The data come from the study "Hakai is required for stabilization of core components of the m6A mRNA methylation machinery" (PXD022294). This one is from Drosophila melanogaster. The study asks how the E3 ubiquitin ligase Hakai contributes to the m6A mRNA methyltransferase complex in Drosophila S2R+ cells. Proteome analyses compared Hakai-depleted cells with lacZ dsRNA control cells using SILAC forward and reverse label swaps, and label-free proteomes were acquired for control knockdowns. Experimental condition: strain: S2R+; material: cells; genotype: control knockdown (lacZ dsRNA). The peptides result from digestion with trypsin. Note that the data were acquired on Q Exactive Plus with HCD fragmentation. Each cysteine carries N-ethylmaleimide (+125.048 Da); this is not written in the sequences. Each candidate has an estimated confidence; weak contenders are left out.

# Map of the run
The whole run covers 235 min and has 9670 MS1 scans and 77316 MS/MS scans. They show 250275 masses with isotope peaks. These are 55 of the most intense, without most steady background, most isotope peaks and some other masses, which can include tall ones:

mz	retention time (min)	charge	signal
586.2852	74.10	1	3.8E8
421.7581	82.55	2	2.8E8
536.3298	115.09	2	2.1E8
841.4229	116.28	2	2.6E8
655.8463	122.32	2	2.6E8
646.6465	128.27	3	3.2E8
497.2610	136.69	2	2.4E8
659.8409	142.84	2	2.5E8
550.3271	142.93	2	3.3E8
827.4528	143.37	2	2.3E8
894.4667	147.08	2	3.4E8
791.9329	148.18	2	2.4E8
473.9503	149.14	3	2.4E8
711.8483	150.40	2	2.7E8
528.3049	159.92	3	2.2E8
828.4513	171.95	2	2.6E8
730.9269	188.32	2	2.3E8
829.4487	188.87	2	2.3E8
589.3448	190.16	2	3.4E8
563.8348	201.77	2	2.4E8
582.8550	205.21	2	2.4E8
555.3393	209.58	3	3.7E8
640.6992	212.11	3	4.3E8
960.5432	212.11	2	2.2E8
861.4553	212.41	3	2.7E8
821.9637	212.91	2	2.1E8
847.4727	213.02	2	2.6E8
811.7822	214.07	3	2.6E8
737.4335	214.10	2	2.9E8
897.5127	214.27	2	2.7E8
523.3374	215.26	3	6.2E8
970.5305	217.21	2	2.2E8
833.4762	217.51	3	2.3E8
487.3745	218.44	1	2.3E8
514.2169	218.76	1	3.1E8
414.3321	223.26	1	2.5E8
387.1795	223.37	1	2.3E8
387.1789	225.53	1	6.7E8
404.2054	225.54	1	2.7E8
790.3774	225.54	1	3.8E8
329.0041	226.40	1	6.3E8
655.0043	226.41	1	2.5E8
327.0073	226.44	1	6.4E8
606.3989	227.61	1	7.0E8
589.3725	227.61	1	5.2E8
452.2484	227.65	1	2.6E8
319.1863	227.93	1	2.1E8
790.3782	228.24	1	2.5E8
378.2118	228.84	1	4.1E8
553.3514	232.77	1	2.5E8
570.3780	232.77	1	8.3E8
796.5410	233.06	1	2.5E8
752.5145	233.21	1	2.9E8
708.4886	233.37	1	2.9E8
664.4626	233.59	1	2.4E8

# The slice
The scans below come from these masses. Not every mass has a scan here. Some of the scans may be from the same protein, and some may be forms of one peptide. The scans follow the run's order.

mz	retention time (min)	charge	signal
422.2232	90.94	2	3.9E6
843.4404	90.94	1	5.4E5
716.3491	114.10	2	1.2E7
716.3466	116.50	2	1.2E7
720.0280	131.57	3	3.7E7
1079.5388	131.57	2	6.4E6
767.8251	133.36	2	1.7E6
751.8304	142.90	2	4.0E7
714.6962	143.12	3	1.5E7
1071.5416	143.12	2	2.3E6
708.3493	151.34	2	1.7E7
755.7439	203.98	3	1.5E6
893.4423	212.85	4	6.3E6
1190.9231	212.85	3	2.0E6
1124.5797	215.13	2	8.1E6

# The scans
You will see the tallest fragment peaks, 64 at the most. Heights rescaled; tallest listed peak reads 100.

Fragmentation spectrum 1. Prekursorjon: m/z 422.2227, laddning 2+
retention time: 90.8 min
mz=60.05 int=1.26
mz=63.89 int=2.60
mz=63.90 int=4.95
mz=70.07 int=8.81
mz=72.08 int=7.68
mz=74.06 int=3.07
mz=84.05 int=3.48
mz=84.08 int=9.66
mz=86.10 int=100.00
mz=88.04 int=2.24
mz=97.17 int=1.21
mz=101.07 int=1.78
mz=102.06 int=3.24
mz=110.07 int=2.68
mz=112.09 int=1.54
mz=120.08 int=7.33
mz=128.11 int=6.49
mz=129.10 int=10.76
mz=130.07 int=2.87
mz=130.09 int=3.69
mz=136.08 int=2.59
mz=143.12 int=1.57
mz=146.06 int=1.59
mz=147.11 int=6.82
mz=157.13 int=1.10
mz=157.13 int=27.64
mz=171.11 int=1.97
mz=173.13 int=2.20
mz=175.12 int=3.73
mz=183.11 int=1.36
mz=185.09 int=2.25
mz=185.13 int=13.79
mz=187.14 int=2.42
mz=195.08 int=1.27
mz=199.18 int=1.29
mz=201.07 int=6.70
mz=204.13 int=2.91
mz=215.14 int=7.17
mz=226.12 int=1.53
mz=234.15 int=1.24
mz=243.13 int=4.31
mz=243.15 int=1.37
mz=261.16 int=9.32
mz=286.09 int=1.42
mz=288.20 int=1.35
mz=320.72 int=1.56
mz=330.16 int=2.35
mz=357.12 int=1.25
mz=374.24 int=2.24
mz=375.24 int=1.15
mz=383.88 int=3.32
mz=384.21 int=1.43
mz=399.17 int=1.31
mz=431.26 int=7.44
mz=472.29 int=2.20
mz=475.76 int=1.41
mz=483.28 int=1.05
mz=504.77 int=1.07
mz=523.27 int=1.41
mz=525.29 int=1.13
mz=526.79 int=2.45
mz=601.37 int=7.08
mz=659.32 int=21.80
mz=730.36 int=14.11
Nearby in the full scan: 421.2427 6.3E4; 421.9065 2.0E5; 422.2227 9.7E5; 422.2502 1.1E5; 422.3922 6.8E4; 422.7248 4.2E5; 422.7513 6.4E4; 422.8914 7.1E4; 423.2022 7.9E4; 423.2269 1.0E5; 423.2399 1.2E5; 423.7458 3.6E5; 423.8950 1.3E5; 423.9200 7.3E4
Proposed sequence: LACGLGGK (0.99)
Fragment ions: 86.10 is immonium L/I; 157.13 is a2; 659.32 is y6; 730.36 is y7; 185.13 is b2; 129.10 is y1-H2O; 84.08 is immonium K-NH3; 261.16 is y3; 431.26 is y5; 147.11 is y1; 130.09 is y1-NH3; 204.13 is y2; 330.16 is y6++; 374.24 is y4; 171.11 is internal GL; 143.12 is internal GL-CO; 286.09 is internal CG; 243.15 is y3-H2O; 399.17 is internal CGL; 357.12 is internal ACG

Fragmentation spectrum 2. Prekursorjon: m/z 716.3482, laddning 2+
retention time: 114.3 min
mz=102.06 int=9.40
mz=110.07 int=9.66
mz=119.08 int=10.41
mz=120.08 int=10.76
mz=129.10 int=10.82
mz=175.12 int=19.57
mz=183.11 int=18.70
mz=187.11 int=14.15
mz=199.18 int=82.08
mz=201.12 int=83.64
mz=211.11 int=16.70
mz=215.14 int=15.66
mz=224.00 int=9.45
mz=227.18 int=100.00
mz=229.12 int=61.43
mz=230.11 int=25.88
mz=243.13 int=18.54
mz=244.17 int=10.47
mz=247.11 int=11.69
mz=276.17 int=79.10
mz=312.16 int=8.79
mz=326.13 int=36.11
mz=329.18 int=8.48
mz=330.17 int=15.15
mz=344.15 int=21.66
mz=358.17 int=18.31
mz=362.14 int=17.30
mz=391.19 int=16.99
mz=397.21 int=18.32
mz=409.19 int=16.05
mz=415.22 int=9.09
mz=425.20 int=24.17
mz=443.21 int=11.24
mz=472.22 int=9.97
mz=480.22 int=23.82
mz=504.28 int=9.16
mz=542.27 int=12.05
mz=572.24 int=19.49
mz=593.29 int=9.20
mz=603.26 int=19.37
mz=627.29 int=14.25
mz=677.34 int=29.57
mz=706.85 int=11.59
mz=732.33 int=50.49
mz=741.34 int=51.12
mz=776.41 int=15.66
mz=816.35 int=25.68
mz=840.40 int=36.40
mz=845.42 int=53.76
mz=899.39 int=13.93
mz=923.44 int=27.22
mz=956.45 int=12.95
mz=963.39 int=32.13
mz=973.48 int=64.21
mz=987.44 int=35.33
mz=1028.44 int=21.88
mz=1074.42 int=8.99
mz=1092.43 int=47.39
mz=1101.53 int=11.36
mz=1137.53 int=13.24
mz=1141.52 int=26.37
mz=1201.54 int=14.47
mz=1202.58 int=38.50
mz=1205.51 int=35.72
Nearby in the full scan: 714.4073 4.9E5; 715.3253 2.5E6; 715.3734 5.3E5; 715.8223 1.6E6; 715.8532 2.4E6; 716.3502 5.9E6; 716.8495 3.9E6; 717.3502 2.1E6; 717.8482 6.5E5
Proposed sequence: LLIEM[+15.9949]TENCPK (0.90); else VETQQLCLDTR isolated at M+1 (0.05)
Fragment ions, taking the likeliest candidate: 227.18 is b2; 199.18 is a2; 1092.43 is y8; 1205.51 is y9; 963.39 is y7; 1141.52 is y9-CH4SO; 816.35 is y6; 1028.44 is y8-CH4SO; 603.26 is y9++; 899.39 is y7-CH4SO; 129.10 is y1-H2O; 244.17 is y2; 472.22 is y3; 102.06 is immonium E; 1074.42 is y8-H2O
Likely also present: EVDVM[+15.9949]VNFASM[+15.9949]R [z=2] - 175.12 is y1; 229.12 is b2; 344.15 is b3; 409.19 is y3; 443.21 is b4; 480.22 is y4; 627.29 is y5; 741.34 is y6; 840.40 is y7; 987.44 is y8; 1201.54 is y10

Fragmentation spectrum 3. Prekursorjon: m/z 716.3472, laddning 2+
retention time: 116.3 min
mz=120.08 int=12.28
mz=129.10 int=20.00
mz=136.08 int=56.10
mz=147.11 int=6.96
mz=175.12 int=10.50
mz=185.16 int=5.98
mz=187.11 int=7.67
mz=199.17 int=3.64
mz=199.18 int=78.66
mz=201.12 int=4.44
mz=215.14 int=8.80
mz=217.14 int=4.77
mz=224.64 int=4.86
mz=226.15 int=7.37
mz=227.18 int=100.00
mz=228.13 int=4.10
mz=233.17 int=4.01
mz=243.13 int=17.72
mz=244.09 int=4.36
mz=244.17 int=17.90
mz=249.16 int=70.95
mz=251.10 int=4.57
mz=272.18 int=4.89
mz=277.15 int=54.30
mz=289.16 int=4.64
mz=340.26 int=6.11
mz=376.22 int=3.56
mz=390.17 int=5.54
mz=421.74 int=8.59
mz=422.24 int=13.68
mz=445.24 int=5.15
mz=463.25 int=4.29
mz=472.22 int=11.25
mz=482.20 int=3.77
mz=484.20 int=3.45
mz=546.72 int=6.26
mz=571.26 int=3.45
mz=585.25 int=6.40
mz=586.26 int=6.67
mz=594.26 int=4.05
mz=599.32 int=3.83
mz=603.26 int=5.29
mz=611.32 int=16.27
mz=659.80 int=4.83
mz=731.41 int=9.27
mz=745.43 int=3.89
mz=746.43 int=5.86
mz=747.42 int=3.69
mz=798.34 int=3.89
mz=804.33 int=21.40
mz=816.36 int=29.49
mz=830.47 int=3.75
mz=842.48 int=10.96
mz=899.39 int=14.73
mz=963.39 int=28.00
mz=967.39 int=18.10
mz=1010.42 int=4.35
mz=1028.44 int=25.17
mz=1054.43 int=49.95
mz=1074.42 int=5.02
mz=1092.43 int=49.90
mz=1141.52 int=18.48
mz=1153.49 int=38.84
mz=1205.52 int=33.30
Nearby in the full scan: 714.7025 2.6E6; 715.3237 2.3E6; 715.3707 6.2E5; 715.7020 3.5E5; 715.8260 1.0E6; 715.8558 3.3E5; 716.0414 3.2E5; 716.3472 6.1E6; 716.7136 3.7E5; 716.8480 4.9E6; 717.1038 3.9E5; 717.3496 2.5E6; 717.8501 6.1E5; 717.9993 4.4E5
The same precursor as scan 2, but 2 min later. The peaks in common include scan 2's b2, y2, y3, y6, y7, y8, y9 and y9++.
Proposed sequence: LLIEM[+15.9949]TENCPK (0.99)
Fragment ions: 227.18 is b2; 199.18 is a2; 1092.43 is y8; 1205.52 is y9; 816.36 is y6; 963.39 is y7; 1028.44 is y8-CH4SO; 129.10 is y1-H2O; 1141.52 is y9-CH4SO; 244.17 is y2; 899.39 is y7-CH4SO; 472.22 is y3; 226.15 is y2-H2O; 147.11 is y1; 586.26 is y4; 546.72 is y8++; 340.26 is b3; 390.17 is internal IEM[+15.9949]; 603.26 is y9++; 1074.42 is y8-H2O; 659.80 is y10++; 594.26 is y9-H2O++; 798.34 is y6-H2O; 482.20 is y7++; 571.26 is y9-CH4SO++
Likely also present: YLVSYSCAENR [z=2] - 175.12 is y1; 277.15 is b2; 289.16 is y2; 376.22 is b3; 463.25 is b4; 804.33 is y6; 967.39 is y7; 1054.43 is y8; 1153.49 is y9

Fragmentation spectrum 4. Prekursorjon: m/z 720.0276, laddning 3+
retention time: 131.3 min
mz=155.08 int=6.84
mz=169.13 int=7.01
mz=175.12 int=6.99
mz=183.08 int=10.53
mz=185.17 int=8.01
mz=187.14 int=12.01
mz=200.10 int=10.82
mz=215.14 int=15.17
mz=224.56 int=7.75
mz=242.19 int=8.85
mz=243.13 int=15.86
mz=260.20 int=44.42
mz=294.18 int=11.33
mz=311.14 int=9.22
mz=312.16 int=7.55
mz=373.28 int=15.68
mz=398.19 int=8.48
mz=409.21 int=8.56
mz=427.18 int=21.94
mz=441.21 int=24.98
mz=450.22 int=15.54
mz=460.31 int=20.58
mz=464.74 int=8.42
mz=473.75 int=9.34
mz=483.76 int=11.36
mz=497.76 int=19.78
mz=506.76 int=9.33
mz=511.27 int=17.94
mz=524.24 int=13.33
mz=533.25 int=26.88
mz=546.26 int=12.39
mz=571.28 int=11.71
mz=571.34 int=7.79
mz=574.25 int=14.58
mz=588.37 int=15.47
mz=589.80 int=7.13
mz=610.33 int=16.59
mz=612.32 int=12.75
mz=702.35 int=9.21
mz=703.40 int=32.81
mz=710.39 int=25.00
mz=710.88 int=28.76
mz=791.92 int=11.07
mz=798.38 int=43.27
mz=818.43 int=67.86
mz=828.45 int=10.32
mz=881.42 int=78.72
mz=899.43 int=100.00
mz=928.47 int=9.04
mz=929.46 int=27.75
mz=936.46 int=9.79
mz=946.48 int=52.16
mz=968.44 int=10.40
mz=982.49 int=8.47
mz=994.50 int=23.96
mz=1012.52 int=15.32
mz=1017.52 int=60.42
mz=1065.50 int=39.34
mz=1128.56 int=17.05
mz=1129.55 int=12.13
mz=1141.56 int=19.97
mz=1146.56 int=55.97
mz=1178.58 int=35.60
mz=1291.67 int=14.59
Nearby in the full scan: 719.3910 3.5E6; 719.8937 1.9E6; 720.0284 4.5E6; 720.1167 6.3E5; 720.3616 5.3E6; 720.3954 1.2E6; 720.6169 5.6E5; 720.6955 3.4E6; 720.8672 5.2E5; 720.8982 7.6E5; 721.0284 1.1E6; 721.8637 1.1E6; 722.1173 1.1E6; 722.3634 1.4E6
Proposed sequence: M[+15.9949]IHITGETIEAQDDQSLLK (0.99)
Fragment ions: 899.43 is b8; 881.42 is b8-H2O; 818.43 is y7; 1017.52 is y9; 1146.56 is y10; 946.48 is y8; 260.20 is y2; 798.38 is b7; 703.40 is y6; 929.46 is y8-NH3; 441.21 is b8-H2O++; 994.50 is b9-H2O; 460.31 is y4; 1141.56 is b10; 497.76 is b9-H2O++; 511.27 is b4; 1128.56 is y10-H2O; 243.13 is internal IE; 373.28 is y3; 450.22 is b8++; 588.37 is y5; 1012.52 is b9; 215.14 is internal IT; 612.32 is b5; 1129.55 is y10-NH3; 187.14 is y3++; 571.28 is b10++; 200.10 is internal AQ; 473.75 is y8++; 506.76 is b9++; 928.47 is y8-H2O; 242.19 is y2-H2O; 398.19 is b3; 464.74 is y8-H2O++; 571.34 is y5-NH3
Likely also present: QRLPDYYEIIK [z=2] - 610.33 is b5; 828.45 is y6; 936.46 is b7; 1065.50 is b8; 1178.58 is b9; 1291.67 is b10

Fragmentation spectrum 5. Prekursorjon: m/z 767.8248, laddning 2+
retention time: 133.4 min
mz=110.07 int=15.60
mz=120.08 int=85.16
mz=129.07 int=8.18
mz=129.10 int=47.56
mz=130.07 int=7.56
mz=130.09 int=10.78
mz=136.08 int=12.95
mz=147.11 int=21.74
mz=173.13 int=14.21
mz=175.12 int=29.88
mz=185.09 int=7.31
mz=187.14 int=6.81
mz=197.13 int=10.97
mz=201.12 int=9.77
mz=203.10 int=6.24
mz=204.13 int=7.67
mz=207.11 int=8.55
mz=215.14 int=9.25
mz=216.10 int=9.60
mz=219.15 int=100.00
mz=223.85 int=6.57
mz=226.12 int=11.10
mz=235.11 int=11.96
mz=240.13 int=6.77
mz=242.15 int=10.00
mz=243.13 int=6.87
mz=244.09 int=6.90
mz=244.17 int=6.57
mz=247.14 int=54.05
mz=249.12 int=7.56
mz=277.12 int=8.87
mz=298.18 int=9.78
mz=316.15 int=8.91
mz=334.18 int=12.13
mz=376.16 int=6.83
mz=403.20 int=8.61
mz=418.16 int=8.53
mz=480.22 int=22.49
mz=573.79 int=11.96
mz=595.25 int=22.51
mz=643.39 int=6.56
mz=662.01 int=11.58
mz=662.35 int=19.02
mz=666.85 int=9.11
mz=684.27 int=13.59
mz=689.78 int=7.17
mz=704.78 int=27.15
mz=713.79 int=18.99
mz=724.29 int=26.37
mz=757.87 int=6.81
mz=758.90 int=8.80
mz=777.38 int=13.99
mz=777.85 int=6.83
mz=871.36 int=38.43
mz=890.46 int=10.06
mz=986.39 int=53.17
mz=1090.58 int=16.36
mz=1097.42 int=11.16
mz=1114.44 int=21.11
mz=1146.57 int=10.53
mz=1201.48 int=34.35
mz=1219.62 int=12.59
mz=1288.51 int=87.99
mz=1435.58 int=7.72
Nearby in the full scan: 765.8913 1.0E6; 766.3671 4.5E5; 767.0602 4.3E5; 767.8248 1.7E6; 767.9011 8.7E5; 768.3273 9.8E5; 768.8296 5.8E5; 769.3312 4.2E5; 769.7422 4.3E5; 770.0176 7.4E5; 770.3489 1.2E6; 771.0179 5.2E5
Proposed sequence: VFSSQDFEDSW[+31.9898]R (0.90)
Fragment ions: 219.15 is a2; 1288.51 is y10; 120.08 is immonium F; 247.14 is b2; 986.39 is y7; 871.36 is y6; 1201.48 is y9; 175.12 is y1; 724.29 is y5; 595.25 is y4; 480.22 is y3; 1114.44 is y8; 334.18 is b3; 235.11 is internal FS; 1097.42 is y8-NH3; 216.10 is internal SQ; 277.12 is internal FE; 403.20 is b4-H2O; 207.11 is internal FS-CO; 418.16 is internal SSQD; 1435.58 is y11; 249.12 is internal FE-CO; 244.09 is internal QD; 376.16 is y2-NH3

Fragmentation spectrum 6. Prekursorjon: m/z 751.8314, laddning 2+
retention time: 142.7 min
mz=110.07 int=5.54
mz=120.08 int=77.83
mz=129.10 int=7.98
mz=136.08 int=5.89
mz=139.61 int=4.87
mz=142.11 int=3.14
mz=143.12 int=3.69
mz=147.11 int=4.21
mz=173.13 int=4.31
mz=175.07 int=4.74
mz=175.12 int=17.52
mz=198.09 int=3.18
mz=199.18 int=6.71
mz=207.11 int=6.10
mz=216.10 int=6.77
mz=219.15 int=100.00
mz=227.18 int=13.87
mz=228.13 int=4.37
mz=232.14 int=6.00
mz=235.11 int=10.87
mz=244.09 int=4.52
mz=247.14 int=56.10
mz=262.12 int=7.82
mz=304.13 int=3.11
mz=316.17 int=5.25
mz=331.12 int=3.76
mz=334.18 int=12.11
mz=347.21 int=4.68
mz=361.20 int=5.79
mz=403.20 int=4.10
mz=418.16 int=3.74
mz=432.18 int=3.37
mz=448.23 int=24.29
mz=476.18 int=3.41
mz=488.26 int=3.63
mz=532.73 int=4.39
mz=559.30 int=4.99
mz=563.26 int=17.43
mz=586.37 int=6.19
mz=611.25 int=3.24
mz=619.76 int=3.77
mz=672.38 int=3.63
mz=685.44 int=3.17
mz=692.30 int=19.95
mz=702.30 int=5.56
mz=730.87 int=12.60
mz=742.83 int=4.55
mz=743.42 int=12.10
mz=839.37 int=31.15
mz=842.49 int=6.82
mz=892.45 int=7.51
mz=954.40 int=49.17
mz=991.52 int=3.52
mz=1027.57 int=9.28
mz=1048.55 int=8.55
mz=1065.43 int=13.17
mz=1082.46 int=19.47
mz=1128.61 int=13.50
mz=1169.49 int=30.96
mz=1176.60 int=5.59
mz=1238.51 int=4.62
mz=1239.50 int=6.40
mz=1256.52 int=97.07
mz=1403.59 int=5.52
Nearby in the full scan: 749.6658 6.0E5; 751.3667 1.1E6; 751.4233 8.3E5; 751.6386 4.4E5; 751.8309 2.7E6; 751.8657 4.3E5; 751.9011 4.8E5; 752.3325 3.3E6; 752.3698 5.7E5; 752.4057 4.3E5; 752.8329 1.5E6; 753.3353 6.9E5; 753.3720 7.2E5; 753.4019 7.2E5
Relative to scan 5, this peptide measures about 31.99 Da lighter. Recurring here: that scan's b2, b3 and y1. Shifted by that mass: scan 5's y3 to 448.23, y4 to 563.26, y5 to 692.30, y6 to 839.37, y7 to 954.40.
Proposed sequence: VFSSQDFEDSWR (0.99)
Fragment ions: 219.15 is a2; 1256.52 is y10; 120.08 is immonium F; 247.14 is b2; 954.40 is y7; 839.37 is y6; 1169.49 is y9; 448.23 is y3; 692.30 is y5; 1082.46 is y8; 175.12 is y1; 563.26 is y4; 1065.43 is y8-NH3; 334.18 is b3; 235.11 is internal FS; 216.10 is internal SQ; 1239.50 is y10-NH3; 207.11 is internal FS-CO; 361.20 is y2; 702.30 is y11++; 1403.59 is y11; 316.17 is b3-H2O; 175.07 is internal SS; 1238.51 is y10-H2O; 742.83 is prec-H2O++; 244.09 is internal QD; 532.73 is y8-H2O++; 403.20 is b4-H2O; 619.76 is y10-H2O++; 331.12 is internal SQD; 418.16 is internal SSQD; 198.09 is internal SQ-H2O
Likely also present: ILVQSEM[+15.9949]VGAIIGR [z=2] - 227.18 is b2; 232.14 is y2; 586.37 is y6; 685.44 is y7; 1048.55 is y10; 1176.60 is y11

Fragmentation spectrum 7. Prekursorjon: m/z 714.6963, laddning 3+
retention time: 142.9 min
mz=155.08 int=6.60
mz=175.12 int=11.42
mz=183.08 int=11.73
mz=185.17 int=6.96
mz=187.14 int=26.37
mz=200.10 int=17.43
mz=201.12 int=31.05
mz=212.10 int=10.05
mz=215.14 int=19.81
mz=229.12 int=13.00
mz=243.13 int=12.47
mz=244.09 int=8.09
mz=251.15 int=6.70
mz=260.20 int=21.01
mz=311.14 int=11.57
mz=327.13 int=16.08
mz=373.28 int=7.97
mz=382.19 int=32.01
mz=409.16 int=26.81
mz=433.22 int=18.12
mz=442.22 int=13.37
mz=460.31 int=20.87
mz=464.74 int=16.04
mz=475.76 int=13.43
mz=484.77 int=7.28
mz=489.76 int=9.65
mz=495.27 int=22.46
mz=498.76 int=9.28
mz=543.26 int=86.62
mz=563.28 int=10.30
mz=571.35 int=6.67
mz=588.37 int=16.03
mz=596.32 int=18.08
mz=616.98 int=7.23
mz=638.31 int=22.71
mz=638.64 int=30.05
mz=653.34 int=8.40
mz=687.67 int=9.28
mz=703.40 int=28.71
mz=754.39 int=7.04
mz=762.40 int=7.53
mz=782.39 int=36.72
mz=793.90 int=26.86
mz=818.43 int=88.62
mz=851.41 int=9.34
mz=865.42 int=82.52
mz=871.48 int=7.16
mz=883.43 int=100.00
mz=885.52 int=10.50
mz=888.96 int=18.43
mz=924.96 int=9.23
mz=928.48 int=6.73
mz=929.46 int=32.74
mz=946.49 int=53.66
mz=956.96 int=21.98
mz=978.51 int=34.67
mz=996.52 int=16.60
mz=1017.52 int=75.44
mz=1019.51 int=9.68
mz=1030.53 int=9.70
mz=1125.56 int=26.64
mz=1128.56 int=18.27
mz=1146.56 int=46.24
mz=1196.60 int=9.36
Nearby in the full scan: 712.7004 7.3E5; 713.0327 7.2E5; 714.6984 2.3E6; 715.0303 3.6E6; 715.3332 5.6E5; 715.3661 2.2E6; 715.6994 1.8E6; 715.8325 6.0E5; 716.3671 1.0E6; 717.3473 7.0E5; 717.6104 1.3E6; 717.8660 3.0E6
Against scan 4, the neutral mass is about 15.99 Da lighter. Shared peaks include scan 4's y3++, y4, y5, y6, y7, y8, y9 and y10. Shifted by that mass: scan 4's b3 to 382.19, b4 to 495.27, b5 to 596.32, b7 to 782.39, b8 to 883.43.
Proposed sequence: MIHITGETIEAQDDQSLLK (0.99)
Fragment ions: 883.43 is b8; 818.43 is y7; 865.42 is b8-H2O; 1017.52 is y9; 946.49 is y8; 1146.56 is y10; 782.39 is b7; 978.51 is b9-H2O; 929.46 is y8-NH3; 382.19 is b3; 201.12 is internal SL; 703.40 is y6; 1125.56 is b10; 187.14 is y3++; 495.27 is b4; 260.20 is y2; 460.31 is y4; 215.14 is internal IT; 1128.56 is y10-H2O; 433.22 is b8-H2O++; 596.32 is b5; 200.10 is internal AQ; 996.52 is b9; 464.74 is y8-H2O++; 588.37 is y5; 442.22 is b8++; 243.13 is internal IE; 563.28 is b10++; 489.76 is b9-H2O++; 1196.60 is b11; 498.76 is b9++; 653.34 is b6; 244.09 is internal QD; 373.28 is y3; 754.39 is a7; 928.48 is y8-H2O; 251.15 is internal IH; 571.35 is y5-NH3

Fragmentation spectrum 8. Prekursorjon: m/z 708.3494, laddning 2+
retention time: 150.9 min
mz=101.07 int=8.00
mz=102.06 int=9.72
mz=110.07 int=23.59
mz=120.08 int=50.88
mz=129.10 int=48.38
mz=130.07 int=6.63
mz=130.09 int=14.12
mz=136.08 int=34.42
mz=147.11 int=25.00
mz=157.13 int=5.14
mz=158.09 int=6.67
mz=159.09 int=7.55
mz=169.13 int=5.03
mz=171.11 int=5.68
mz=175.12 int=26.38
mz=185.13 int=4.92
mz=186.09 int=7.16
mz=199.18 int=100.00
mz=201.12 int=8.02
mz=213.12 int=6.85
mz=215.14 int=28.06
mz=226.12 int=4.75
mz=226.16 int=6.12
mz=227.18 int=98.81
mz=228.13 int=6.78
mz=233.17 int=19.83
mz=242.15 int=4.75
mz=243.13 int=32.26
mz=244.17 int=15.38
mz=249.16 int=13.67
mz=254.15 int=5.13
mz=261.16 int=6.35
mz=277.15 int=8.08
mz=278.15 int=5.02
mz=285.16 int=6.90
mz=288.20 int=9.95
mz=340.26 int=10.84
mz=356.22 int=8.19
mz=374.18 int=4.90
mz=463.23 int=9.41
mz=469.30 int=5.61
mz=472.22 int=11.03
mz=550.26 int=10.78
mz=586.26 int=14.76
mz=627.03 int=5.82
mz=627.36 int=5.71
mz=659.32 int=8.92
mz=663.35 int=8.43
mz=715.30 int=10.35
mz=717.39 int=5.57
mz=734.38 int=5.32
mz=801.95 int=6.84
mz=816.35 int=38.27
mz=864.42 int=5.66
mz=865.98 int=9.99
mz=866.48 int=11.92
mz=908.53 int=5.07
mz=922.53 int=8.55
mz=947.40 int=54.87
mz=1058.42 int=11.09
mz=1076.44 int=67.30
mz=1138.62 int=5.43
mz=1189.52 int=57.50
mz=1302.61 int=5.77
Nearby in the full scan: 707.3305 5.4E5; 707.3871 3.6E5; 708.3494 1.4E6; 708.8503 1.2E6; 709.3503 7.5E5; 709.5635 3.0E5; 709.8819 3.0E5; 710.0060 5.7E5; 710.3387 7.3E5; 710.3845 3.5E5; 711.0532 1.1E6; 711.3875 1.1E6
Against scan 3, this peptide measures about 16.00 Da lighter. Shared peaks include scan 3's b2, b3, y1, y2, y3, y4 and y6. Moved by the same mass: scan 3's y7 to 947.40, y8 to 1076.44, y9 to 1189.52.
Proposed sequence: LLIEMTENCPK (0.99)
Fragment ions: 199.18 is a2; 227.18 is b2; 1076.44 is y8; 1189.52 is y9; 947.40 is y7; 129.10 is y1-H2O; 816.35 is y6; 243.13 is internal IE; 215.14 is internal IE-CO; 147.11 is y1; 244.17 is y2; 586.26 is y4; 130.09 is y1-NH3; 1058.42 is y8-H2O; 472.22 is y3; 340.26 is b3; 715.30 is y5; 102.06 is immonium E; 356.22 is internal LIE; 226.16 is y2-H2O; 1302.61 is y10; 469.30 is b4; 374.18 is internal IEM

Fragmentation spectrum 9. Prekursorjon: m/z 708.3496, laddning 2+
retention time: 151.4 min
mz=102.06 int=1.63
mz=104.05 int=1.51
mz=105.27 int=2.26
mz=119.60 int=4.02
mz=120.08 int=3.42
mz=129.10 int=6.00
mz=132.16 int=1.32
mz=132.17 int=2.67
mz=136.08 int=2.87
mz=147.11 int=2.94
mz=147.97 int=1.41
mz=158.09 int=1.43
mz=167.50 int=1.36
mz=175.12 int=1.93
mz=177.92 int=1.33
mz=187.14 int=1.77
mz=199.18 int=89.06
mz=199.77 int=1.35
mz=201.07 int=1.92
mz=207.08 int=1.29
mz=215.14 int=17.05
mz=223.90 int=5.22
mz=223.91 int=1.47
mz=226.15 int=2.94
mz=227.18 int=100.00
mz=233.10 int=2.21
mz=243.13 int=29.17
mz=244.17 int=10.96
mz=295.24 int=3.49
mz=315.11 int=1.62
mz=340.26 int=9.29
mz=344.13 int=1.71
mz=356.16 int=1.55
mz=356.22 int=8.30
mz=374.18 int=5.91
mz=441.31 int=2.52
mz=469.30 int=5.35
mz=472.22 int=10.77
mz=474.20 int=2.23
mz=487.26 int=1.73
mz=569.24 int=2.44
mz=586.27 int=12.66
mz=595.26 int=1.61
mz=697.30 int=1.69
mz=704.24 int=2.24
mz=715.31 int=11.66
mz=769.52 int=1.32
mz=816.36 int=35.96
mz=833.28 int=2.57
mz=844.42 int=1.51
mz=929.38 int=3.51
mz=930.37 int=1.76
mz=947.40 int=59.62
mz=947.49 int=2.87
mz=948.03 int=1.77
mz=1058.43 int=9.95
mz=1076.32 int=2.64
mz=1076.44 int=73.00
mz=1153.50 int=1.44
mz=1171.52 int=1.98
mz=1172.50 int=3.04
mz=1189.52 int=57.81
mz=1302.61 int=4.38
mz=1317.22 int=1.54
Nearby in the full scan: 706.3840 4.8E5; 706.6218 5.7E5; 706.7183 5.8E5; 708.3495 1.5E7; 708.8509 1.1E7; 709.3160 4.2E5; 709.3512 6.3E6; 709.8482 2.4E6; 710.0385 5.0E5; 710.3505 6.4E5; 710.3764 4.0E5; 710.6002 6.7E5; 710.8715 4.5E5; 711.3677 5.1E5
The same precursor as scan 8 and at about the same time. Recurring here: scan 8's y3, y4, y5, y6, y7, y8, y9 and y10.
Proposed sequence: LLIEMTENCPK (0.99)
Fragment ions: 227.18 is b2; 199.18 is a2; 1076.44 is y8; 947.40 is y7; 1189.52 is y9; 816.36 is y6; 243.13 is internal IE; 215.14 is internal IE-CO; 586.27 is y4; 715.31 is y5; 244.17 is y2; 472.22 is y3; 1058.43 is y8-H2O; 340.26 is b3; 356.22 is internal LIE; 129.10 is y1-H2O; 374.18 is internal IEM; 469.30 is b4; 1302.61 is y10; 929.38 is y7-H2O; 1172.50 is y9-NH3; 147.11 is y1; 226.15 is y2-H2O; 441.31 is a4; 569.24 is y4-NH3; 474.20 is y7++; 233.10 is internal MT; 1171.52 is y9-H2O; 930.37 is y7-NH3; 487.26 is internal LIEM; 697.30 is y5-H2O; 102.06 is immonium E; 595.26 is y9++; 356.16 is internal IEM-H2O; 104.05 is immonium M

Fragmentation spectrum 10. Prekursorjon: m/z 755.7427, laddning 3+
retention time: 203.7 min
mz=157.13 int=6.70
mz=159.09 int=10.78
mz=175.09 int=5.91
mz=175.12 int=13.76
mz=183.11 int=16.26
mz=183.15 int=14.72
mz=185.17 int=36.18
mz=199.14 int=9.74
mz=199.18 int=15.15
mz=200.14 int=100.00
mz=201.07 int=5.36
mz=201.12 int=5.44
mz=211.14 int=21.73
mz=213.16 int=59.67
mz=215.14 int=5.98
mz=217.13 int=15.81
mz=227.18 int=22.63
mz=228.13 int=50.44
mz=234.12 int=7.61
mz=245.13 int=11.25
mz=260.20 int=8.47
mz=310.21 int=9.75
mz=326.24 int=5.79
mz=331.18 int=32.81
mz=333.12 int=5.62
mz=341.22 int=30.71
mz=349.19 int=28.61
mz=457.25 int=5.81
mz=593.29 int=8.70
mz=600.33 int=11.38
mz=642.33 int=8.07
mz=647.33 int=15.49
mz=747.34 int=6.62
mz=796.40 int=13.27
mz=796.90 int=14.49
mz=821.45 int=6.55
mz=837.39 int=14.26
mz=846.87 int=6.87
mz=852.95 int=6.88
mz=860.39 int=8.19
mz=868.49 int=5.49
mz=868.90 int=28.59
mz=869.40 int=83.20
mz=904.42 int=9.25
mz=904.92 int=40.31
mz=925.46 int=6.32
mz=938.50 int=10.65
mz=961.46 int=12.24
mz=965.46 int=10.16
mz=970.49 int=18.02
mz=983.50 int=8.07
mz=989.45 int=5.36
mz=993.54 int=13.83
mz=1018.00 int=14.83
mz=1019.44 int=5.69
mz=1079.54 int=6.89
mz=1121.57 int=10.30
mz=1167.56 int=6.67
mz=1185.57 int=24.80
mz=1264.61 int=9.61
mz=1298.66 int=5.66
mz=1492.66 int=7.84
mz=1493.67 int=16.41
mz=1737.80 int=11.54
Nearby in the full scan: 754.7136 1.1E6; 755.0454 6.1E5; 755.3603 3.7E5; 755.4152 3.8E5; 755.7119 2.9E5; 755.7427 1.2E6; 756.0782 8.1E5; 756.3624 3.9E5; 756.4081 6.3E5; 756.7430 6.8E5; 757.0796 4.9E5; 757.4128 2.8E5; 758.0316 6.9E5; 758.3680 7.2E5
Proposed sequence: IVLPLVM[+15.9949]NALPVM[+31.9898]LGHADWK (0.20); else IVLPLVM[+15.9949]NALPVMLGHADW[+31.9898]K (0.15)
Fragment ions, taking the likeliest candidate: 213.16 is b2; 185.17 is a2; 1185.57 is y10; 970.49 is y17++; 647.33 is y17+++; 159.09 is immonium W; 938.50 is y17-CH4SO++; 593.29 is y10++; 1167.56 is y10-H2O; 326.24 is b3; 1298.66 is y11; 989.45 is y8

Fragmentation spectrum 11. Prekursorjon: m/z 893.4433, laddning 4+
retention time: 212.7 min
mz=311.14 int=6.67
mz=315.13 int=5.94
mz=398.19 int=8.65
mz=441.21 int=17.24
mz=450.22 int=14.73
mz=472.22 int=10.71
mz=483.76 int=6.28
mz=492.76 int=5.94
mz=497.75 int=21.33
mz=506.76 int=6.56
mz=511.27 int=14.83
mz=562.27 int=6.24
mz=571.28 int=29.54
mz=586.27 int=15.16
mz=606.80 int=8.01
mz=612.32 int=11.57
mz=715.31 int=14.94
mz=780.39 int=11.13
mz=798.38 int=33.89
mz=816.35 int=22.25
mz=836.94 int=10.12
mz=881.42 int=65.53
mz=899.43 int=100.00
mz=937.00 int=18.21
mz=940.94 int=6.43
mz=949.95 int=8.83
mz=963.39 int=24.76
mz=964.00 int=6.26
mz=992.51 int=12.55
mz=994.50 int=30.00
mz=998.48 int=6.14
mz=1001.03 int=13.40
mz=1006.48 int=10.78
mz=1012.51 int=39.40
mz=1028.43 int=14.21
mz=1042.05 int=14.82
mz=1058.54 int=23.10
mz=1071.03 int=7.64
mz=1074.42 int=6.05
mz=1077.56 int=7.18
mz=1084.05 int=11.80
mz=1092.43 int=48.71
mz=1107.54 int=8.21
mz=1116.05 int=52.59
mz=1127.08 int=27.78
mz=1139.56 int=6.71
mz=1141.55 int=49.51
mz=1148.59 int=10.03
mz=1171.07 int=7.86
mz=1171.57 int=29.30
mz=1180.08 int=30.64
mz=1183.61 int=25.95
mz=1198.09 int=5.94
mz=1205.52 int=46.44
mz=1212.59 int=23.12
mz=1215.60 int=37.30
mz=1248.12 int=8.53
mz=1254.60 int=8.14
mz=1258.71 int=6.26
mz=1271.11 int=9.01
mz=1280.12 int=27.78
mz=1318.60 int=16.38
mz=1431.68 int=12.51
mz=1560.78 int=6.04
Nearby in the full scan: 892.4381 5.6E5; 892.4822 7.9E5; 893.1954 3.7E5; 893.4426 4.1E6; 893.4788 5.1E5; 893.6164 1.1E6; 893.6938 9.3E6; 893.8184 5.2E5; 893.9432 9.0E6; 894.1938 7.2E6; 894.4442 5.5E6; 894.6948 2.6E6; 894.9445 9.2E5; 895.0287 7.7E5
Compared with scan 4, this peptide measures about 1412.68 Da heavier. Shared peaks include scan 4's b5, b7, b8, b8++, b9, b9++, b10 and b10++. Shifted by that mass, divided by the ion's charge: that scan's y8++ to 1180.08 (y19++ here).
Proposed sequence: M[+15.9949]IHITGETIEAQDDQSLLKLLIEM[+15.9949]TENCPK (0.99)
Fragment ions: 899.43 is b8; 881.42 is b8-H2O; 1116.05 is y18++; 1141.55 is b10; 1092.43 is y8; 1205.52 is y9; 1012.51 is b9; 1215.60 is y20++; 798.38 is b7; 1180.08 is y19++; 994.50 is b9-H2O; 571.28 is b10++; 1171.57 is y19-NH3++; 1127.08 is b20++; 1280.12 is y21++; 1183.61 is b21++; 963.39 is y7; 1212.59 is b11; 1058.54 is y17++; 816.35 is y6; 497.75 is b9-H2O++; 937.00 is y15++; 441.21 is b8-H2O++; 1318.60 is y10; 586.27 is y4; 715.31 is y5; 511.27 is b4; 450.22 is b8++; 1028.43 is y8-CH4SO; 1001.03 is y16++; 992.51 is y16-NH3++; 1431.68 is y11; 1084.05 is y18-CH4SO++; 612.32 is b5; 780.39 is y12++; 1006.48 is b18++; 472.22 is y3; 836.94 is y13++; 1271.11 is y21-H2O++; 949.95 is b17++; 398.19 is b3; 1248.12 is y21-CH4SO++; 1107.54 is y18-NH3++; 1254.60 is y10-CH4SO; 606.80 is b11++; 1171.07 is y19-H2O++; 1077.56 is b10-CH4SO; 506.76 is b9++; 940.94 is b17-H2O++; 562.27 is b10-H2O++; 1074.42 is y8-H2O; 315.13 is internal AQD

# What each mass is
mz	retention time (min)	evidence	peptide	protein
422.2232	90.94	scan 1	LACGLGGK	Karybeta3
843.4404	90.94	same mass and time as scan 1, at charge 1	LACGLGGK	Karybeta3
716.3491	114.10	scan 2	LLIEM[+15.9949]TENCPK	Karybeta3
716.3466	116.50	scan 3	LLIEM[+15.9949]TENCPK	Karybeta3
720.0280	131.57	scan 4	M[+15.9949]IHITGETIEAQDDQSLLK	Karybeta3
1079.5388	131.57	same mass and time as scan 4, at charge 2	M[+15.9949]IHITGETIEAQDDQSLLK	Karybeta3
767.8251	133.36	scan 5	VFSSQDFEDSW[+31.9898]R	Karybeta3
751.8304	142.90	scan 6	VFSSQDFEDSWR	Karybeta3
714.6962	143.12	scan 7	MIHITGETIEAQDDQSLLK	Karybeta3
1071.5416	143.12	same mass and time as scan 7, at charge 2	MIHITGETIEAQDDQSLLK	Karybeta3
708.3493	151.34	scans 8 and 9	LLIEMTENCPK	Karybeta3
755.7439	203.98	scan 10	IVLPLVM[+15.9949]NALPVM[+31.9898]LGHADWK (only a guess)	Karybeta3, if the peptide is right
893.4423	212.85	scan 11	M[+15.9949]IHITGETIEAQDDQSLLKLLIEM[+15.9949]TENCPK	Karybeta3
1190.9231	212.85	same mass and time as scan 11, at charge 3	M[+15.9949]IHITGETIEAQDDQSLLKLLIEM[+15.9949]TENCPK	Karybeta3
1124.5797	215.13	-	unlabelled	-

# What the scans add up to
- Scans 1, 2, 3, 4, 5, 6, 7, 8, 9 and 11: 5 peptides of FI07923p (Karybeta3, Q9VN44). These scans cover residues 220-249, 265-276 and 347-354 of its 1105 residues. Scan 10 may belong here too.